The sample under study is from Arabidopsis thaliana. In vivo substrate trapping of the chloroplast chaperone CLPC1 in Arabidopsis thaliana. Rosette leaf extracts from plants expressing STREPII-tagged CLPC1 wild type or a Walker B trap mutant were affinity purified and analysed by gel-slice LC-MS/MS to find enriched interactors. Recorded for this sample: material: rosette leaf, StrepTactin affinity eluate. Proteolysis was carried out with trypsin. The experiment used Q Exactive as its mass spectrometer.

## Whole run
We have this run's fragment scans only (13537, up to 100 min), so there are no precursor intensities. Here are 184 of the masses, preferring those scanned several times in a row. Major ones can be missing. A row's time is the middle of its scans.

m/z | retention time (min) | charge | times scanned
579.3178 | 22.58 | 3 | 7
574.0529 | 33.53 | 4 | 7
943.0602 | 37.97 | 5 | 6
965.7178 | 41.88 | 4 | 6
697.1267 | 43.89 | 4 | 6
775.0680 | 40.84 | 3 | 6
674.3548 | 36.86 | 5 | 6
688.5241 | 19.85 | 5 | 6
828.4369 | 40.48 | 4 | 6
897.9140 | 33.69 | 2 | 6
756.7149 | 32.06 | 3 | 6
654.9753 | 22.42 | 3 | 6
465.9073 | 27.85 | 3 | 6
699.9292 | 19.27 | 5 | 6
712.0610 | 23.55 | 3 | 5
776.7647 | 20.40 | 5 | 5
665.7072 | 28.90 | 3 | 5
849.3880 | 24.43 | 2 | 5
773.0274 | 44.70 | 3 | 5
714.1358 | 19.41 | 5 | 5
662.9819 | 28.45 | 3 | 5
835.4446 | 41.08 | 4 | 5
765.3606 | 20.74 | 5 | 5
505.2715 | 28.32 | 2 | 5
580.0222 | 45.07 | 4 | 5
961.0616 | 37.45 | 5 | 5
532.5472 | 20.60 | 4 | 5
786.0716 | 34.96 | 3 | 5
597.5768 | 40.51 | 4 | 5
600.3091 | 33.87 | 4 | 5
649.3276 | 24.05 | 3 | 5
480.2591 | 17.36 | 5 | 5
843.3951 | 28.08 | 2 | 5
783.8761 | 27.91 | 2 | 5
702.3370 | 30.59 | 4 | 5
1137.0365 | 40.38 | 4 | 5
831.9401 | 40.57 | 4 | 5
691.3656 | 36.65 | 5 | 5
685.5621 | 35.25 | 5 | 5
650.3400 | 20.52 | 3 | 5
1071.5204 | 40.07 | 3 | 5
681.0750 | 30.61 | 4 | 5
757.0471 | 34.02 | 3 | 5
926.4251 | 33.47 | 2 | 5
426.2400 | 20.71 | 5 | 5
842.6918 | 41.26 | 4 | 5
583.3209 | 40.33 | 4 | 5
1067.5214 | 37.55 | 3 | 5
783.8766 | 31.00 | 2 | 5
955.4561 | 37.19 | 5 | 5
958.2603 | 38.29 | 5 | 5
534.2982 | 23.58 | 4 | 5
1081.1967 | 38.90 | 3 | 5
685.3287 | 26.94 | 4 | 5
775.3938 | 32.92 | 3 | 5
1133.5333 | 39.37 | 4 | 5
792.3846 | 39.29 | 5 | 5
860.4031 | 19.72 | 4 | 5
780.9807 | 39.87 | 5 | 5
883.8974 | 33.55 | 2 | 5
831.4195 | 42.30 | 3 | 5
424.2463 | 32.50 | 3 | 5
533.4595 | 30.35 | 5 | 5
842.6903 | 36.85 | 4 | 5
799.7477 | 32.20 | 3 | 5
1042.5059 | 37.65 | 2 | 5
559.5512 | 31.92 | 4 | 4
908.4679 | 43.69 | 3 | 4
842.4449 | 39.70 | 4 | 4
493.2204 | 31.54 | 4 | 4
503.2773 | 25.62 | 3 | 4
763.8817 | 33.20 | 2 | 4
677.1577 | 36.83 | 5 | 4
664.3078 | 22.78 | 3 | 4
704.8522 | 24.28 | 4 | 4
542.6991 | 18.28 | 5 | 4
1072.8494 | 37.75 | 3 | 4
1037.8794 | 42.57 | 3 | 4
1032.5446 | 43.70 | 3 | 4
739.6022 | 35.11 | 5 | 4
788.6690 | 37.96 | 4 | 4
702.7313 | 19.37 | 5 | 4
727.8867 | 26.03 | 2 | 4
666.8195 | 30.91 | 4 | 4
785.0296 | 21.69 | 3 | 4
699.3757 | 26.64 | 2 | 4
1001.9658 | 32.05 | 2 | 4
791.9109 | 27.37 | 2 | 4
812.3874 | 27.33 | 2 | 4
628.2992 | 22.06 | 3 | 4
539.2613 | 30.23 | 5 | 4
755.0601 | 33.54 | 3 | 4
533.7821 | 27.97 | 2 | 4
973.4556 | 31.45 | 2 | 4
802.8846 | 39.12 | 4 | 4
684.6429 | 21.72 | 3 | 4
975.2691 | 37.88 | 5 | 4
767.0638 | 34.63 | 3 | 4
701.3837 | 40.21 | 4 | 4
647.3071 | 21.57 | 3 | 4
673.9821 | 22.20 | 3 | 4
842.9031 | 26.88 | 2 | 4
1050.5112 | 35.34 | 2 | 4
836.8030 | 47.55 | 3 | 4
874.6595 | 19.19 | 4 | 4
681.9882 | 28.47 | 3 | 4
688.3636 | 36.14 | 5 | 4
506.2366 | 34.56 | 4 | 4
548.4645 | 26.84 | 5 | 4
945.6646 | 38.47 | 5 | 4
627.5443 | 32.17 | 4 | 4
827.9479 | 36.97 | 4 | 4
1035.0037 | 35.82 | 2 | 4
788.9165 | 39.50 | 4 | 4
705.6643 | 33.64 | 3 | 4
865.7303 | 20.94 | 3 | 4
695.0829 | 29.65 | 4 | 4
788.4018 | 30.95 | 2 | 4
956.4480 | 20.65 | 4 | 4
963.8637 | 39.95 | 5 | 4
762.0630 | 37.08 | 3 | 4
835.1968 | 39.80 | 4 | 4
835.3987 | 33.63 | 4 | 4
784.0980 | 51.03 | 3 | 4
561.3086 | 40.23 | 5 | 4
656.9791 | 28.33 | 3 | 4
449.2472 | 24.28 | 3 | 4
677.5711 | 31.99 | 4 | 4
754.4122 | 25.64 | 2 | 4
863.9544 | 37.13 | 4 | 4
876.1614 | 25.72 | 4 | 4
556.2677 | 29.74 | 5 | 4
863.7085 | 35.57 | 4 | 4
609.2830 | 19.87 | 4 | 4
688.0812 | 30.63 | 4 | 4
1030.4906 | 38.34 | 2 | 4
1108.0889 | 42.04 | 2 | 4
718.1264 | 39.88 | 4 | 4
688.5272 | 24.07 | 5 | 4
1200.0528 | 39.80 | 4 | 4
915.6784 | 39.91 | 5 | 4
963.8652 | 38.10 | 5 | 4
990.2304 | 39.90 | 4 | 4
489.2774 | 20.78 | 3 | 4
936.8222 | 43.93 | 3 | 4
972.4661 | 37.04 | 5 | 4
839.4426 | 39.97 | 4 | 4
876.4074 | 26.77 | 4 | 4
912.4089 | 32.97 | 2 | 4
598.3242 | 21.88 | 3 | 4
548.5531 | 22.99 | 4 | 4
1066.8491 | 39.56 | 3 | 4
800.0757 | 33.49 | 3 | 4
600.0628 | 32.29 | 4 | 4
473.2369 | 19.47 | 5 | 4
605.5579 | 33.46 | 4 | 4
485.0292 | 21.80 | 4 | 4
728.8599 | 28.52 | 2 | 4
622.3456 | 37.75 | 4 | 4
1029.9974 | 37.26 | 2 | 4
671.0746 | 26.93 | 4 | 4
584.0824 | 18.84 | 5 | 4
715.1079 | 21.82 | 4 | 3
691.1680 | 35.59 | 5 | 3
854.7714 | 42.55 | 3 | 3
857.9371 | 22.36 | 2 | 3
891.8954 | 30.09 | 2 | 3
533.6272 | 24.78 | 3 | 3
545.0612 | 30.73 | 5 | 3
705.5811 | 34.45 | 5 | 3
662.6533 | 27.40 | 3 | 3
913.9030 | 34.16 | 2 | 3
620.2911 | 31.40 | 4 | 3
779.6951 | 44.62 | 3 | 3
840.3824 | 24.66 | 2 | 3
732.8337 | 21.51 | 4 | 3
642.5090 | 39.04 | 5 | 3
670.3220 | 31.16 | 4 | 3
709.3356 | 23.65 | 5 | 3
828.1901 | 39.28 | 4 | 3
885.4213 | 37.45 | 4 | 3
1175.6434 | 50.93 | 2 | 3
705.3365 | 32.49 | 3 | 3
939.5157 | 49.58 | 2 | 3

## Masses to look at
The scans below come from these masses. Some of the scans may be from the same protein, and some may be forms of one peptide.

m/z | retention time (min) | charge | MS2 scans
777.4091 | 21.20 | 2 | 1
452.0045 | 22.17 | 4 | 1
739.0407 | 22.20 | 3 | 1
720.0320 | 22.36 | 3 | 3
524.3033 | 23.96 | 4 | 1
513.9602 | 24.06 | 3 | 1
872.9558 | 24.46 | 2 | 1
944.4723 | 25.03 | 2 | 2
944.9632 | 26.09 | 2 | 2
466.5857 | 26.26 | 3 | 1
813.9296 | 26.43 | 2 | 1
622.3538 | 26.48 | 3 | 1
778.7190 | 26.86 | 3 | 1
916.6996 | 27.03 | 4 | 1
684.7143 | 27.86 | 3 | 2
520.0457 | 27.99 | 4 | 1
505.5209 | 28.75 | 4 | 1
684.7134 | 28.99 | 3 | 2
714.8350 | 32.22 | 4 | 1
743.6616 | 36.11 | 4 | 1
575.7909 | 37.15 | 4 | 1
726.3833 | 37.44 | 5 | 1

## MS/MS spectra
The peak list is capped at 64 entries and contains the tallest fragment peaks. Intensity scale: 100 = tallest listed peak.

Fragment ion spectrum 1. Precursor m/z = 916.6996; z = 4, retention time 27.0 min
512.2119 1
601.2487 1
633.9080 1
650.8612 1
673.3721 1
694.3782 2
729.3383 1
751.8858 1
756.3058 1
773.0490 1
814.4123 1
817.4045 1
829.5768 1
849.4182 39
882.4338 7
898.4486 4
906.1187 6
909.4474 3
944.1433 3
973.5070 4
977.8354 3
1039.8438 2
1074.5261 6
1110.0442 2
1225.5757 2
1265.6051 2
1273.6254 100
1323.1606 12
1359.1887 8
Peak assignments:
694.38	y13²⁺
751.89	y14²⁺ +D
909.45	y17²⁺ +SVE
973.51	y18²⁺ +K
1074.53	y20²⁺ +SD
1110.04	y21²⁺ +A
1273.63	y24²⁺ +PTE
849.42	y24³⁺
1323.16	y25²⁺ +V
882.43	y25³⁺
906.12	y26³⁺ +A
601.25	internal-PTEASD
Proposed sequence: GSGASSTGETLAVPTEASDKSVEDATPSAEATSRLQR
Probability correct: 90%

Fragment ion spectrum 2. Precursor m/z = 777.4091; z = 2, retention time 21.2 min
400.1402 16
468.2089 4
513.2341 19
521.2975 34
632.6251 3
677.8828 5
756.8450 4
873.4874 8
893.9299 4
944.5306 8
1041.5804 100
Peak assignments:
873.49	y9
944.53	y10 +A
1041.58	y11 +P
521.30	y11²⁺
400.14	b4
513.23	b5 +L
Proposed sequence: [-17.0265]-QSSNLPAGSGQLKAGR
Probability correct: 90%

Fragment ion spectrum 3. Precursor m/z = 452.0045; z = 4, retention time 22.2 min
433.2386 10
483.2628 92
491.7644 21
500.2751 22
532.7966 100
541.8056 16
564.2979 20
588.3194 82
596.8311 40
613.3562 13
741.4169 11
Peak assignments:
483.26	y7²⁺
532.80	y8²⁺ +V
596.83	y9²⁺ +Q
500.28	b4
613.36	b5 +L
741.42	b6 +Q
588.32	y9-NH3²⁺
Proposed sequence: KEIELQVTERFKER
Probability correct: 90%

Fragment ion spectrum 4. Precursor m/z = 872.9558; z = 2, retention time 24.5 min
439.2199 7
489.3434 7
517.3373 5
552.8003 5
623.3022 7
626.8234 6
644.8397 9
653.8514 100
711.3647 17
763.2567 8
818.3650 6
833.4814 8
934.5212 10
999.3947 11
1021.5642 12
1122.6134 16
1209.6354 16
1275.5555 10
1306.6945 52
Peak assignments:
489.34	y4
833.48	y7 +SQE
934.52	y8 +T
1021.56	y9 +S
1122.61	y10 +T
1209.64	y11 +S
1306.69	y12 +P
653.85	y12²⁺
711.36	y13²⁺ +D
439.22	b4
623.30	b6 +PS
552.80	y10-H2O²⁺
644.84	y12-H2O²⁺
Proposed sequence: [-17.0265]-QVIDPSTSTSQEIKTK
Probability correct: 99%

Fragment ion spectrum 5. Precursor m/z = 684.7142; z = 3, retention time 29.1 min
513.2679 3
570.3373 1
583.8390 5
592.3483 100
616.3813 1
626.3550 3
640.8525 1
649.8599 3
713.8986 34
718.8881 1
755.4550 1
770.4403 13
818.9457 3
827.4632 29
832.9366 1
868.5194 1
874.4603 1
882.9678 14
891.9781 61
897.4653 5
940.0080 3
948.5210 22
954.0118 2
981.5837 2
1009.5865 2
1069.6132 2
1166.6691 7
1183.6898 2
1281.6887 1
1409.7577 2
Peak assignments:
616.38	y5
1183.69	y10
592.35	y10²⁺
649.86	y11²⁺ +D
713.90	y13²⁺ +GA
770.44	y14²⁺ +L
827.46	y15²⁺ +N
891.98	y16²⁺ +E
948.52	y17²⁺ +L
513.27	b4
626.36	b5 +L
718.89	b13²⁺
882.97	b16²⁺ +TQV
755.46	y6-NH3
868.52	y7-NH3
981.58	y8-H2O
1069.61	y9-NH3
1166.67	y10-NH3
583.84	y10-NH3²⁺
1281.69	y11-NH3
640.85	y11-H2O²⁺
1409.76	y13-NH3
818.95	y15-NH3²⁺
940.01	y17-NH3²⁺
874.46	b16-NH3²⁺
Proposed sequence: [+57.0215]-VLENLGADPSNIRTQVIR
Probability correct: 85%
Alternative assignments: none of these (confidence 15%)

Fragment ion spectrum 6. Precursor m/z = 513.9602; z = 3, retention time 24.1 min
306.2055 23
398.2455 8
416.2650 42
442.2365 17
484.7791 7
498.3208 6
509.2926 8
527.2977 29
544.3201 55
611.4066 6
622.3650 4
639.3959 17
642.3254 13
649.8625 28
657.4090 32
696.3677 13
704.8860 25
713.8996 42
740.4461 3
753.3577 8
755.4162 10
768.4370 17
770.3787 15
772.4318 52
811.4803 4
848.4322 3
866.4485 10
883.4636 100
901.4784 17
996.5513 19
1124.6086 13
Peak assignments:
416.27	y3 +IQR
544.32	y4 +Q
657.41	y5 +L
772.43	y6 +D
901.48	y7 +E
649.86	y10²⁺ +RQL
713.90	y11²⁺ +Q
398.25	b3 +LQR
639.40	b5 +QL
768.44	b6 +E
883.46	b7 +D
442.24	b7²⁺
996.55	b8 +L
1124.61	b9 +Q
527.30	y4-NH3
755.42	y6-NH3
704.89	y11-H2O²⁺
509.29	b4-NH3
622.37	b5-NH3
866.45	b7-NH3
740.45	a6
Proposed sequence: LQRQLEDLQIQR
Probability correct: 99%

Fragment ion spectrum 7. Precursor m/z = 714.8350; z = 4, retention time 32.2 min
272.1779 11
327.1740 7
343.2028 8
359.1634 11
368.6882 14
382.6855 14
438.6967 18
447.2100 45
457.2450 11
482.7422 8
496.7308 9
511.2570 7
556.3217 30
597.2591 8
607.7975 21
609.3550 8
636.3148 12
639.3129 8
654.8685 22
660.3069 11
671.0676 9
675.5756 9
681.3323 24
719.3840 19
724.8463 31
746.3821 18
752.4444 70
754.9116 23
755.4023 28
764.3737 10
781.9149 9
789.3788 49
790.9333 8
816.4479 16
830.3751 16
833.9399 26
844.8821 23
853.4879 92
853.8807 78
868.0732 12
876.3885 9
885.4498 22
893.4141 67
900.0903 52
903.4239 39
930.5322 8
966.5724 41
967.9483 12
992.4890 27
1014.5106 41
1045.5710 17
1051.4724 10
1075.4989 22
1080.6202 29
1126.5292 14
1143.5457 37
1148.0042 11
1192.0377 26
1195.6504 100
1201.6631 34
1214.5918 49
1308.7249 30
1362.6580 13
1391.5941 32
Peak assignments:
609.36	y5
885.45	y7 +EF
1014.51	y8 +E
1143.55	y9 +E
1214.59	y10 +A
607.80	y10²⁺
681.33	y11²⁺ +F
724.85	y12²⁺ +S
789.38	y13²⁺ +E
853.88	y14²⁺ +E
903.42	y15²⁺ +V
967.95	y16²⁺ +E
1075.50	y18²⁺ +SQ
900.09	y23³⁺
1051.47	b10
1126.53	y9-NH3
844.88	y14-H2O²⁺
1192.04	y20-H2O²⁺
1391.59	b13-NH3
636.31	internal-PLSHNS
Proposed sequence: SAPLSHNSQEVEESFAEEEFRHPTV
Probability correct: 99%

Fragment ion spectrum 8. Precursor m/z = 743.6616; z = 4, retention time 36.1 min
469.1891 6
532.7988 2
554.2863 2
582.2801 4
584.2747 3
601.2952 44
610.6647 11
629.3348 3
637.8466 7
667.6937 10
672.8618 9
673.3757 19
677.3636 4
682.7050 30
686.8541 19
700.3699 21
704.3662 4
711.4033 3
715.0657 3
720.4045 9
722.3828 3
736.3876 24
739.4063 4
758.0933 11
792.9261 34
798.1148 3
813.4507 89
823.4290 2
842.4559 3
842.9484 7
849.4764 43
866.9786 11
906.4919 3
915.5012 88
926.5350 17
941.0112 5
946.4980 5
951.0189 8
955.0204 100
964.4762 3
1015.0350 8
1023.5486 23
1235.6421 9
Peak assignments:
601.30	y5
700.37	y6 +V
813.45	y7 +L
926.54	y8 +I
637.85	y11²⁺ +PNH
469.19	b4
582.28	b5 +L
823.43	b7 +QI
554.29	b9²⁺ +QR
1235.64	b10 +Q
686.85	b11²⁺ +H
736.39	b12²⁺ +V
792.93	b13²⁺ +I
849.48	b14²⁺ +I
955.02	b16²⁺ +PN
1023.55	b17²⁺ +H
682.71	b17³⁺
720.40	b18³⁺ +I
758.09	b19³⁺ +L
584.27	y5-NH3
629.33	y11-NH3²⁺
946.50	b16-NH3²⁺
1015.04	b17-NH3²⁺
739.41	precursor-NH3⁴⁺
Proposed sequence: [-17.0265]-QLEDLQIQRQHVIIPNHILVPEAER
Probability correct: 99%

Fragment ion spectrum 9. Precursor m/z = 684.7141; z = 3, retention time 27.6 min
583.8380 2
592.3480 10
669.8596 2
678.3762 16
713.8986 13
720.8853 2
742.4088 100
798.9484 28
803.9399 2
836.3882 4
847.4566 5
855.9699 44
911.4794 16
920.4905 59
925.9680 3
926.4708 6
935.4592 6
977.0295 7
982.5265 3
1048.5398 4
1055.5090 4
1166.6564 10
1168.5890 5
Peak assignments:
592.35	y10²⁺
678.38	y11²⁺ +D[+57.0215]
713.90	y12²⁺ +A
742.41	y13²⁺ +G
798.95	y14²⁺ +L
855.97	y15²⁺ +N
920.49	y16²⁺ +E
977.03	y17²⁺ +L
1166.66	y10-NH3
583.84	y10-NH3²⁺
669.86	y11-NH3²⁺
847.46	y15-NH3²⁺
911.48	y16-H2O²⁺
Proposed sequence: VLENLGAD[+57.0215]PSNIRTQVIR
Probability correct: 40%
Alternative assignments: none of these (confidence 60%)

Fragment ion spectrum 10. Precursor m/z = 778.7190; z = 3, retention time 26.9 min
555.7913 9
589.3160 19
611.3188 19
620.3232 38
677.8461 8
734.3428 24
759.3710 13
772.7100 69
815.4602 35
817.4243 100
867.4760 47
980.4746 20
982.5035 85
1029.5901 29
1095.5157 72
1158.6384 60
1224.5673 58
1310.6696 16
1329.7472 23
Peak assignments:
867.48	y7
982.50	y8 +D
555.79	y9²⁺ +K
620.32	y10²⁺ +E
677.85	y11²⁺ +D
759.37	y12²⁺ +Y
589.32	b5
817.42	b7 +LD
980.47	b8 +Y
1095.52	b9 +D
1224.57	b10 +E
734.34	b12²⁺ +KD
611.32	y10-H2O²⁺
772.71	precursor-H2O³⁺
Proposed sequence: RIGFDLDYDEKDSSYNRIK
Probability correct: 90%

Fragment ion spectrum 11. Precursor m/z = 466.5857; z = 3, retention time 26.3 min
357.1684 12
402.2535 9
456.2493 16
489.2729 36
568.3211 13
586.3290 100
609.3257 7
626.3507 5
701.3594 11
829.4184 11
Peak assignments:
402.25	y3 +NIR
489.27	y4 +S
586.33	y5 +P
701.36	y6 +D
829.42	y8 +GA
456.25	b4
626.35	b6 +LG
568.32	y5-H2O
609.33	b6-NH3
Proposed sequence: VLENLGADPSNIR
Probability correct: 99%

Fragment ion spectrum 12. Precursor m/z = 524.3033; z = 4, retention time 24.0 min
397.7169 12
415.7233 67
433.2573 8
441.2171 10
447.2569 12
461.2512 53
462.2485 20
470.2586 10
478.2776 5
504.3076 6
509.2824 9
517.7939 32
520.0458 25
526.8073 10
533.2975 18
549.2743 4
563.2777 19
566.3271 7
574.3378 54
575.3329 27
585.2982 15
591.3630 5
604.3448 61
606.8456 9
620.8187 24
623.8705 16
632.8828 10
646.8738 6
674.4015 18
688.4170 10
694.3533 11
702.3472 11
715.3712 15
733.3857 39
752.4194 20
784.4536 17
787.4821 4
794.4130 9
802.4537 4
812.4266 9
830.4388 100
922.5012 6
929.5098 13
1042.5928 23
Peak assignments:
604.34	y5
733.39	y6 +E
830.44	y7 +P
415.72	y7²⁺
929.51	y8 +V
1042.59	y9 +L
646.87	y11²⁺ +HI
752.42	y13²⁺ +PN
433.26	y15⁴⁺ +II
478.28	b4
591.36	b5 +I
688.42	b6 +P
802.45	b7 +N
470.26	b8²⁺ +H
526.81	b9²⁺ +I
632.88	b11²⁺ +LV
715.37	y6-H2O
812.43	y7-H2O
461.25	b4-NH3
574.34	b5-NH3
784.45	b7-H2O
922.50	b8-NH3
517.79	b9-H2O²⁺
623.87	b11-H2O²⁺
520.05	precursor-NH3⁴⁺
462.25	internal-IPNH
575.33	internal-PNHIL
674.40	internal-PNHILV
Proposed sequence: QHVIIPNHILVPEAERTK
Probability correct: 99%

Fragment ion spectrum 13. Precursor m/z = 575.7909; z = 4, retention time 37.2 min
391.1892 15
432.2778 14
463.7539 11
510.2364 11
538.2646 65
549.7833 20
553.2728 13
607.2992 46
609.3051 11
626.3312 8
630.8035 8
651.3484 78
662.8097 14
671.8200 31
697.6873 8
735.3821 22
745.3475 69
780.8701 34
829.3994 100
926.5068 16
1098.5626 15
Peak assignments:
391.19	y3 +ESR
538.26	y4 +F
651.35	y5 +I
926.51	y7 +FK
463.75	y7²⁺
1098.56	y9 +GD
549.78	y9²⁺
607.30	y10²⁺ +D
671.82	y11²⁺ +E
745.35	y12²⁺ +F
780.87	y13²⁺ +A
829.40	y14²⁺ +P
553.27	y14³⁺
662.81	y11-H2O²⁺
626.33	b6-NH3
Proposed sequence: NPFGKVPAFEDGDFKIFESR
Probability correct: 50%
Alternative assignments: NPFGKVPAFEDGDFKLFESR (confidence 50%)
I/L variants: identical fragment masses.

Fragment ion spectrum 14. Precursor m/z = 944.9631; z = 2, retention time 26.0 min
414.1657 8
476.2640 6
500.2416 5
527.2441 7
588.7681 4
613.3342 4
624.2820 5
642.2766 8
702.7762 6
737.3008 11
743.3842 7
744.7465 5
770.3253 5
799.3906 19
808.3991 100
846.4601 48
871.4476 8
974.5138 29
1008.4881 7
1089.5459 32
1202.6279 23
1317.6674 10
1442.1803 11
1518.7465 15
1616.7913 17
Peak assignments:
476.26	y4
846.46	y8
974.51	y10 +GA
1089.55	y11 +D
1202.63	y12 +I
1317.67	y13 +N[+0.9840]
1518.75	y15 +SN
808.40	y16²⁺ +P
799.39	y16-H2O²⁺
414.17	internal-PSNN[+0.9840]
527.24	internal-PSNN[+0.9840]I
642.28	internal-PSNN[+0.9840]ID
Proposed sequence: SSVPSNN[+0.9840]IDGAPSSVELSK
Probability correct: 75%
Alternative assignments: SSVPSN[+0.9840]NIDGAPSSVELSK (confidence 15%)
The fragments leave the site open.

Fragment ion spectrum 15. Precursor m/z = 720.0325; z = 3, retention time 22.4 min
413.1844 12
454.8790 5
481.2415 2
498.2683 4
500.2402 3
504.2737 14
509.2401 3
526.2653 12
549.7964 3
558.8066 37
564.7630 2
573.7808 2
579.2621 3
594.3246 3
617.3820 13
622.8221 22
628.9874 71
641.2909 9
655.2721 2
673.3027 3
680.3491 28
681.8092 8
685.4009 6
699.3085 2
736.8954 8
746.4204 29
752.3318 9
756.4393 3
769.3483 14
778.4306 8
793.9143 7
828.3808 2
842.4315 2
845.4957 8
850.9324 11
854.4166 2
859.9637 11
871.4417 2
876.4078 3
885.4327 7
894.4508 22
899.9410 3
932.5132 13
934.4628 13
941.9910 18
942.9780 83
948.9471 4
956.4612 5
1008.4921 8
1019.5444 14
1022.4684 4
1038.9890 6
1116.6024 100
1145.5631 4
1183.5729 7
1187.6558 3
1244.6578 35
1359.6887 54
Peak assignments:
617.38	y5
746.42	y6 +E
845.50	y7 +V
932.51	y8 +S
1019.54	y9 +S
1116.60	y10 +P
558.81	y10²⁺
1187.66	y11 +A
594.32	y11²⁺
1244.66	y12 +G
1359.69	y13 +D
680.35	y13²⁺
736.90	y14²⁺ +I
793.91	y15²⁺ +N
850.93	y16²⁺ +N
894.45	y17²⁺ +S
942.98	y18²⁺ +P
628.99	y18³⁺
549.80	y10-H2O²⁺
842.43	y16-NH3²⁺
885.43	y17-H2O²⁺
934.46	y18-NH3²⁺
500.24	internal-PSSVE
526.27	internal-PSNNI
641.29	internal-PSNNID
Proposed sequence: SSVPSNNIDGAPSSVELSKNR
Probability correct: 99%

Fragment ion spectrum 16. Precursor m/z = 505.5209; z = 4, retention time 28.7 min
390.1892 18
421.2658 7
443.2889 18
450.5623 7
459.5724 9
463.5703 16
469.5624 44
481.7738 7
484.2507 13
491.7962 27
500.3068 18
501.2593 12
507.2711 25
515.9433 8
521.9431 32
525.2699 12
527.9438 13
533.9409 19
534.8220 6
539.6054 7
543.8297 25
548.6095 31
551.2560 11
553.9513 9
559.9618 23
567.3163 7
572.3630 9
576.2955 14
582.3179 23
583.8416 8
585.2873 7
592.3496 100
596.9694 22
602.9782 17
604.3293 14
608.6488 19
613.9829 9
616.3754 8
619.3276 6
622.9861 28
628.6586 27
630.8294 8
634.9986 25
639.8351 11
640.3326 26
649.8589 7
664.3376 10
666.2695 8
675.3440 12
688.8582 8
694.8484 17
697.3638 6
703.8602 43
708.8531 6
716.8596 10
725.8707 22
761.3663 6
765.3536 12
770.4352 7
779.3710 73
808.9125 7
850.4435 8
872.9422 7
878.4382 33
Compared with scan 5, the neutral mass is about 33.07 Da lighter. Recurring here: scan 5's y5 and y10²⁺. Shifted by that mass, divided by the ion's charge: scan 5's y13²⁺ to 697.36 (y12²⁺ here).
Peak assignments:
616.38	y5
443.29	y7²⁺ +IR
500.31	y8²⁺ +N
543.83	y9²⁺ +S
592.35	y10²⁺ +P
697.36	y12²⁺ +AD[+23.9581]
725.87	y13²⁺ +G
484.25	y13³⁺
521.94	y14³⁺ +L
559.96	y15³⁺ +N
602.98	y16³⁺ +E
491.80	y8-NH3²⁺
534.82	y9-H2O²⁺
583.84	y10-NH3²⁺
688.86	y12-NH3²⁺
716.86	y13-H2O²⁺
501.26	precursor-NH3⁴⁺
Proposed sequence: VLENLGADPSNIRTQVIR and an aluminium ion in place of three protons (+23.958 Da), position not fixed by the fragments
Probability correct: 90%

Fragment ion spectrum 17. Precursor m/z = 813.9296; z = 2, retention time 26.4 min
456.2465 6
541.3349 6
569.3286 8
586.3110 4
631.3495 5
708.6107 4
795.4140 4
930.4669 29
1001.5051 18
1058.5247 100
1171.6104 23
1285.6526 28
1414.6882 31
Against scan 11, the neutral mass is about 229.11 Da heavier. Recurring here: that scan's b4. Shifted by that mass: scan 11's y3 to 631.35 (y5 here), y6 to 930.47 (y8 here), y8 to 1058.52 (y10 here).
Peak assignments:
631.35	y5
930.47	y8 +DPS
1001.51	y9 +A
1058.52	y10 +G
1171.61	y11 +L
586.31	y11²⁺
1285.65	y12 +N
1414.69	y13 +E
456.25	b4
569.33	b5 +L
541.33	a5
Proposed sequence: VLENLGADPSNIRTQ
Probability correct: 99%

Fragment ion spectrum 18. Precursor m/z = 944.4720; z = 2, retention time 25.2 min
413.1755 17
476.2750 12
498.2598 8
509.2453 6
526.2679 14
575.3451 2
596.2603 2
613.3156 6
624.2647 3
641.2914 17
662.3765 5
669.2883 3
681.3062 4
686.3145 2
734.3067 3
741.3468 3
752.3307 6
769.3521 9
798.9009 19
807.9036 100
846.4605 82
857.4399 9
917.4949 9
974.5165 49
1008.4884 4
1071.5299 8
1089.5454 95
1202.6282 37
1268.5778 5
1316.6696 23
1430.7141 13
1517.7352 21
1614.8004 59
Compared with scan 15, the neutral mass is about 270.15 Da lighter. Shifted by that mass: that scan's y6 to 476.28 (y4 here), y7 to 575.35 (y5 here), y8 to 662.38 (y6 here), y10 to 846.46 (y8 here), y11 to 917.49 (y9 here).
Peak assignments:
476.28	y4
575.35	y5 +V
662.38	y6 +S
846.46	y8 +PS
917.49	y9 +A
974.52	y10 +G
1089.55	y11 +D
1202.63	y12 +I
1316.67	y13 +N
1430.71	y14 +N
1517.74	y15 +S
1614.80	y16 +P
807.90	y16²⁺
857.44	y17²⁺ +V
686.31	b7
1071.53	y11-H2O
798.90	y16-H2O²⁺
669.29	b7-NH3
413.18	internal-PSNN
641.29	internal-PSNNID
Proposed sequence: SSVPSNNIDGAPSSVELSK
Probability correct: 99%

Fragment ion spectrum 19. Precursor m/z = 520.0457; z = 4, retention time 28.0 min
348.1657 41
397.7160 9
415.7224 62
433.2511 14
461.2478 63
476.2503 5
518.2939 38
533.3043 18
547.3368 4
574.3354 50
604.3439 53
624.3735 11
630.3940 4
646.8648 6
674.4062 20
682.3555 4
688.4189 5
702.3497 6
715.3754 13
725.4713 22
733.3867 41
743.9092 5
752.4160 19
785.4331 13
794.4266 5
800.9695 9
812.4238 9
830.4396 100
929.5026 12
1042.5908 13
Against scan 12, this peptide measures about 17.03 Da lighter. Recurring here: scan 12's y5, y6, y7, y7²⁺, y8, y9, y11²⁺ and y13²⁺. Moved by the same mass, divided by the ion's charge: scan 12's b4 to 461.25, b5 to 574.34, b7 to 785.43, b9²⁺ to 518.29, b11²⁺ to 624.37.
Peak assignments:
533.30	y4
604.34	y5 +A
733.39	y6 +E
830.44	y7 +P
415.72	y7²⁺
929.50	y8 +V
1042.59	y9 +L
646.86	y11²⁺ +HI
752.42	y13²⁺ +PN
348.17	b3 +[-17.0265]-QHV
461.25	b4 +I
574.34	b5 +I
785.43	b7 +PN
518.29	b9²⁺ +HI
624.37	b11²⁺ +LV
715.38	y6-H2O
812.42	y7-H2O
743.91	y13-NH3²⁺
Proposed sequence: [-17.0265]-QHVIIPNHILVPEAERTK
Probability correct: 99%

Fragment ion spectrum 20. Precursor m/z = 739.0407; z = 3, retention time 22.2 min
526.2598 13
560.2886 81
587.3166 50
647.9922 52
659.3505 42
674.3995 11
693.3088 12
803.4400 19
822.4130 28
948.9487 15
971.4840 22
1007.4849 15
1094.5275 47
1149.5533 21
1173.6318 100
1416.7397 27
Peak assignments:
674.40	y5
803.44	y6 +E
1173.63	y10
587.32	y10²⁺
822.41	y15²⁺
971.48	y18²⁺ +PSN
647.99	y18³⁺
526.26	internal-PSNNI
Proposed sequence: SSVPSNNIDGAPSSVELSK[+57.0215]NR
Probability correct: 35%
Alternative assignments: none of these (confidence 65%)

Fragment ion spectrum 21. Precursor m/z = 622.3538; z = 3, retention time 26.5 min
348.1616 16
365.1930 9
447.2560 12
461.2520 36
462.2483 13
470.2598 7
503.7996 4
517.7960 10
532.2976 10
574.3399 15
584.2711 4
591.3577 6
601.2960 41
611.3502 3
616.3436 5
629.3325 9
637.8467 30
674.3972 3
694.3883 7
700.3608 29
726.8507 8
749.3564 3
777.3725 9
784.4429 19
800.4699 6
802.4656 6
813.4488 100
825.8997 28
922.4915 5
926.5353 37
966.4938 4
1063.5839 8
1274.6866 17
Relative to scan 12, the neutral mass is about 229.14 Da lighter. Recurring here: scan 12's b5, b7 and b8²⁺. Shifted by that mass, divided by the ion's charge: that scan's y7 to 601.30 (y5 here), y8 to 700.36 (y6 here), y9 to 813.45 (y7 here), y11²⁺ to 532.30 (y9²⁺ here), y13²⁺ to 637.85 (y11²⁺ here).
Peak assignments:
601.30	y5
700.36	y6 +V
813.45	y7 +L
926.54	y8 +I
1063.58	y9 +H
532.30	y9²⁺
1274.69	y11 +PN
637.85	y11²⁺
694.39	y12²⁺ +I
800.47	y14²⁺ +VI
365.19	b3 +QHV
591.36	b5 +II
802.47	b7 +PN
470.26	b8²⁺ +H
584.27	y5-NH3
629.33	y11-NH3²⁺
348.16	b3-NH3
461.25	b4-NH3
574.34	b5-NH3
784.44	b7-H2O
922.49	b8-NH3
517.80	b9-H2O²⁺
616.34	precursor-H2O³⁺
462.25	internal-IPNH
674.40	internal-PNHILV
Proposed sequence: QHVIIPNHILVPEAER
Probability correct: 99%

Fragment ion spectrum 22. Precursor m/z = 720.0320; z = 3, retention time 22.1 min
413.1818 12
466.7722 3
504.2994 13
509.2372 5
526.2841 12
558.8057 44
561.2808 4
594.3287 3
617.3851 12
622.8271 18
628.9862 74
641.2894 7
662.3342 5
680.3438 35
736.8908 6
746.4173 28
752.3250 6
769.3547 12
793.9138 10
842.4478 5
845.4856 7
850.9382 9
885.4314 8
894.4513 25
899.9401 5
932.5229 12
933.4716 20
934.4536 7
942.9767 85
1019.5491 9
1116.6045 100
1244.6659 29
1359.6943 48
Same precursor as scan 15 and at about the same time. The peaks in common include scan 15's y13, y13²⁺, y14²⁺, y15²⁺, y16²⁺, y17²⁺, y18²⁺ and y18³⁺.
Peak assignments:
746.42	y6
845.49	y7 +V
932.52	y8 +S
1019.55	y9 +S
1116.60	y10 +P
558.81	y10²⁺
594.33	y11²⁺ +A
1244.67	y12 +G
622.83	y12²⁺
1359.69	y13 +D
680.34	y13²⁺
736.89	y14²⁺ +I
793.91	y15²⁺ +N
850.94	y16²⁺ +N
894.45	y17²⁺ +S
942.98	y18²⁺ +P
628.99	y18³⁺
934.45	y18-NH3²⁺
413.18	internal-PSNN
641.29	internal-PSNNID
Proposed sequence: SSVPSNNIDGAPSSVELSKNR
Probability correct: 99%

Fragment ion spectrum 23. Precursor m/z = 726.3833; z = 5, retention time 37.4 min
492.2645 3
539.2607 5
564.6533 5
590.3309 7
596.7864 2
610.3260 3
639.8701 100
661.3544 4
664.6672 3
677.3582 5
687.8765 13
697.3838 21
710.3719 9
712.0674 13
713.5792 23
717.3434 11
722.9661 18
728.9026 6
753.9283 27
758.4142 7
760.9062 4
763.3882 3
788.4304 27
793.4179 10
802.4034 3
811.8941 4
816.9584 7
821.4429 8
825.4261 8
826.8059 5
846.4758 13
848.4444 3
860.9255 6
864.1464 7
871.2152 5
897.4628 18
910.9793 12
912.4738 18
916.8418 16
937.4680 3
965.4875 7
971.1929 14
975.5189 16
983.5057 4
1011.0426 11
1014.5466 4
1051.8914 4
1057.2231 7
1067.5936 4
Peak assignments:
492.26	y8²⁺
639.87	y11²⁺ +PVV
697.38	y12²⁺ +D
753.93	y13²⁺ +L
846.48	y15²⁺ +GK
564.65	y15³⁺
975.52	y17²⁺ +EE
1011.04	y18²⁺ +A
1067.59	y19²⁺ +L
712.07	y19³⁺
788.43	y21³⁺ +TK
864.15	y23³⁺ +NL
916.84	y25³⁺ +GT
971.19	y26³⁺ +Y
1057.22	y28³⁺ +EE
713.58	precursor-CH4SO⁵⁺
722.97	precursor-NH3⁵⁺
Proposed sequence: M[+15.9949]PTLEEYGTNLTKLAEEGKLDPVVGRQPQIER
Probability correct: 90%

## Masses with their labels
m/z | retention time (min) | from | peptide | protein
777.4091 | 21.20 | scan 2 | [-17.0265]-QSSNLPAGSGQLKAGR | Flocculation protein (DUF1296) (Q0WUY5)
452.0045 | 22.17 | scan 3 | KEIELQVTERFKER | CLPC1 (or a close relative)
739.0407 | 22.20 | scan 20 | SSVPSNNIDGAPSSVELSK[+57.0215]NR (only a guess) | Flocculation protein (DUF1296) (Q0WUY5), if the peptide is right
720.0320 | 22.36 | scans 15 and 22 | SSVPSNNIDGAPSSVELSKNR | Flocculation protein (DUF1296) (Q0WUY5)
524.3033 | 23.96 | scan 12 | QHVIIPNHILVPEAERTK | Flocculation protein (DUF1296) (Q0WUY5)
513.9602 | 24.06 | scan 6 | LQRQLEDLQIQR | Flocculation protein (DUF1296) (Q0WUY5)
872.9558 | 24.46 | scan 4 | [-17.0265]-QVIDPSTSTSQEIKTK | Flocculation protein (DUF1296) (Q0WUY5)
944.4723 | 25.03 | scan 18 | SSVPSNNIDGAPSSVELSK | Flocculation protein (DUF1296) (Q0WUY5)
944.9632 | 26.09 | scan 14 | SSVPSNN[+0.9840]IDGAPSSVELSK (site uncertain) | Flocculation protein (DUF1296) (Q0WUY5)
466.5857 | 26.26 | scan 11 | VLENLGADPSNIR | CLPC1 (or a close relative)
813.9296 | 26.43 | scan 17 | VLENLGADPSNIRTQ | CLPC1 (or a close relative)
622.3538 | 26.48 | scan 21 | QHVIIPNHILVPEAER | Flocculation protein (DUF1296) (Q0WUY5)
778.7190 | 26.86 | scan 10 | RIGFDLDYDEKDSSYNRIK | CLPC1
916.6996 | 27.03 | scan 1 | GSGASSTGETLAVPTEASDKSVEDATPSAEATSRLQR | Flocculation protein (DUF1296) (Q0WUY5)
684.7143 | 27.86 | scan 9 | VLENLGAD[+57.0215]PSNIRTQVIR (only a guess) | CLPC1 (or a close relative), if the peptide is right
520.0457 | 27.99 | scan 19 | [-17.0265]-QHVIIPNHILVPEAERTK | Flocculation protein (DUF1296) (Q0WUY5)
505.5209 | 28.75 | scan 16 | VLENLGADPSNIRTQVIR and an aluminium ion in place of three protons (+23.958 Da), position not fixed by the fragments | CLPC1 (or a close relative)
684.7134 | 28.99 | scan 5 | [+57.0215]-VLENLGADPSNIRTQVIR | CLPC1 (or a close relative)
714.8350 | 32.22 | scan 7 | SAPLSHNSQEVEESFAEEEFRHPTV | Flocculation protein (DUF1296) (Q0WUY5)
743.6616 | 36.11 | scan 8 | [-17.0265]-QLEDLQIQRQHVIIPNHILVPEAER | Flocculation protein (DUF1296) (Q0WUY5)
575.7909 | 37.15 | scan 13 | NPFGKVPAFEDGDFKIFESR (I or L uncertain) | GSTF6 (or a close relative)
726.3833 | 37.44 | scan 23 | M[+15.9949]PTLEEYGTNLTKLAEEGKLDPVVGRQPQIER | CLPC1 (or a close relative)

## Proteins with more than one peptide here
- Scans 1, 2, 4, 6, 7, 8, 12, 14, 15, 18, 19, 21 and 22: 10 peptides of Flocculation protein (DUF1296) (At3g07660, Q0WUY5). These scans cover residues 122-137, 165-201, 321-384 and 410-434 of its 841 residues. Scan 20 may belong here too.
- Scans 3, 5, 10, 11, 16, 17 and 23: 6 peptides of Chaperone protein ClpC1, chloroplastic (CLPC1, Q9FI56). These scans cover residues 216-233, 254-285, 771-789 and 840-853 of its 929 residues. 5 of the peptides could also come from a close relative. Scan 9 may belong here too.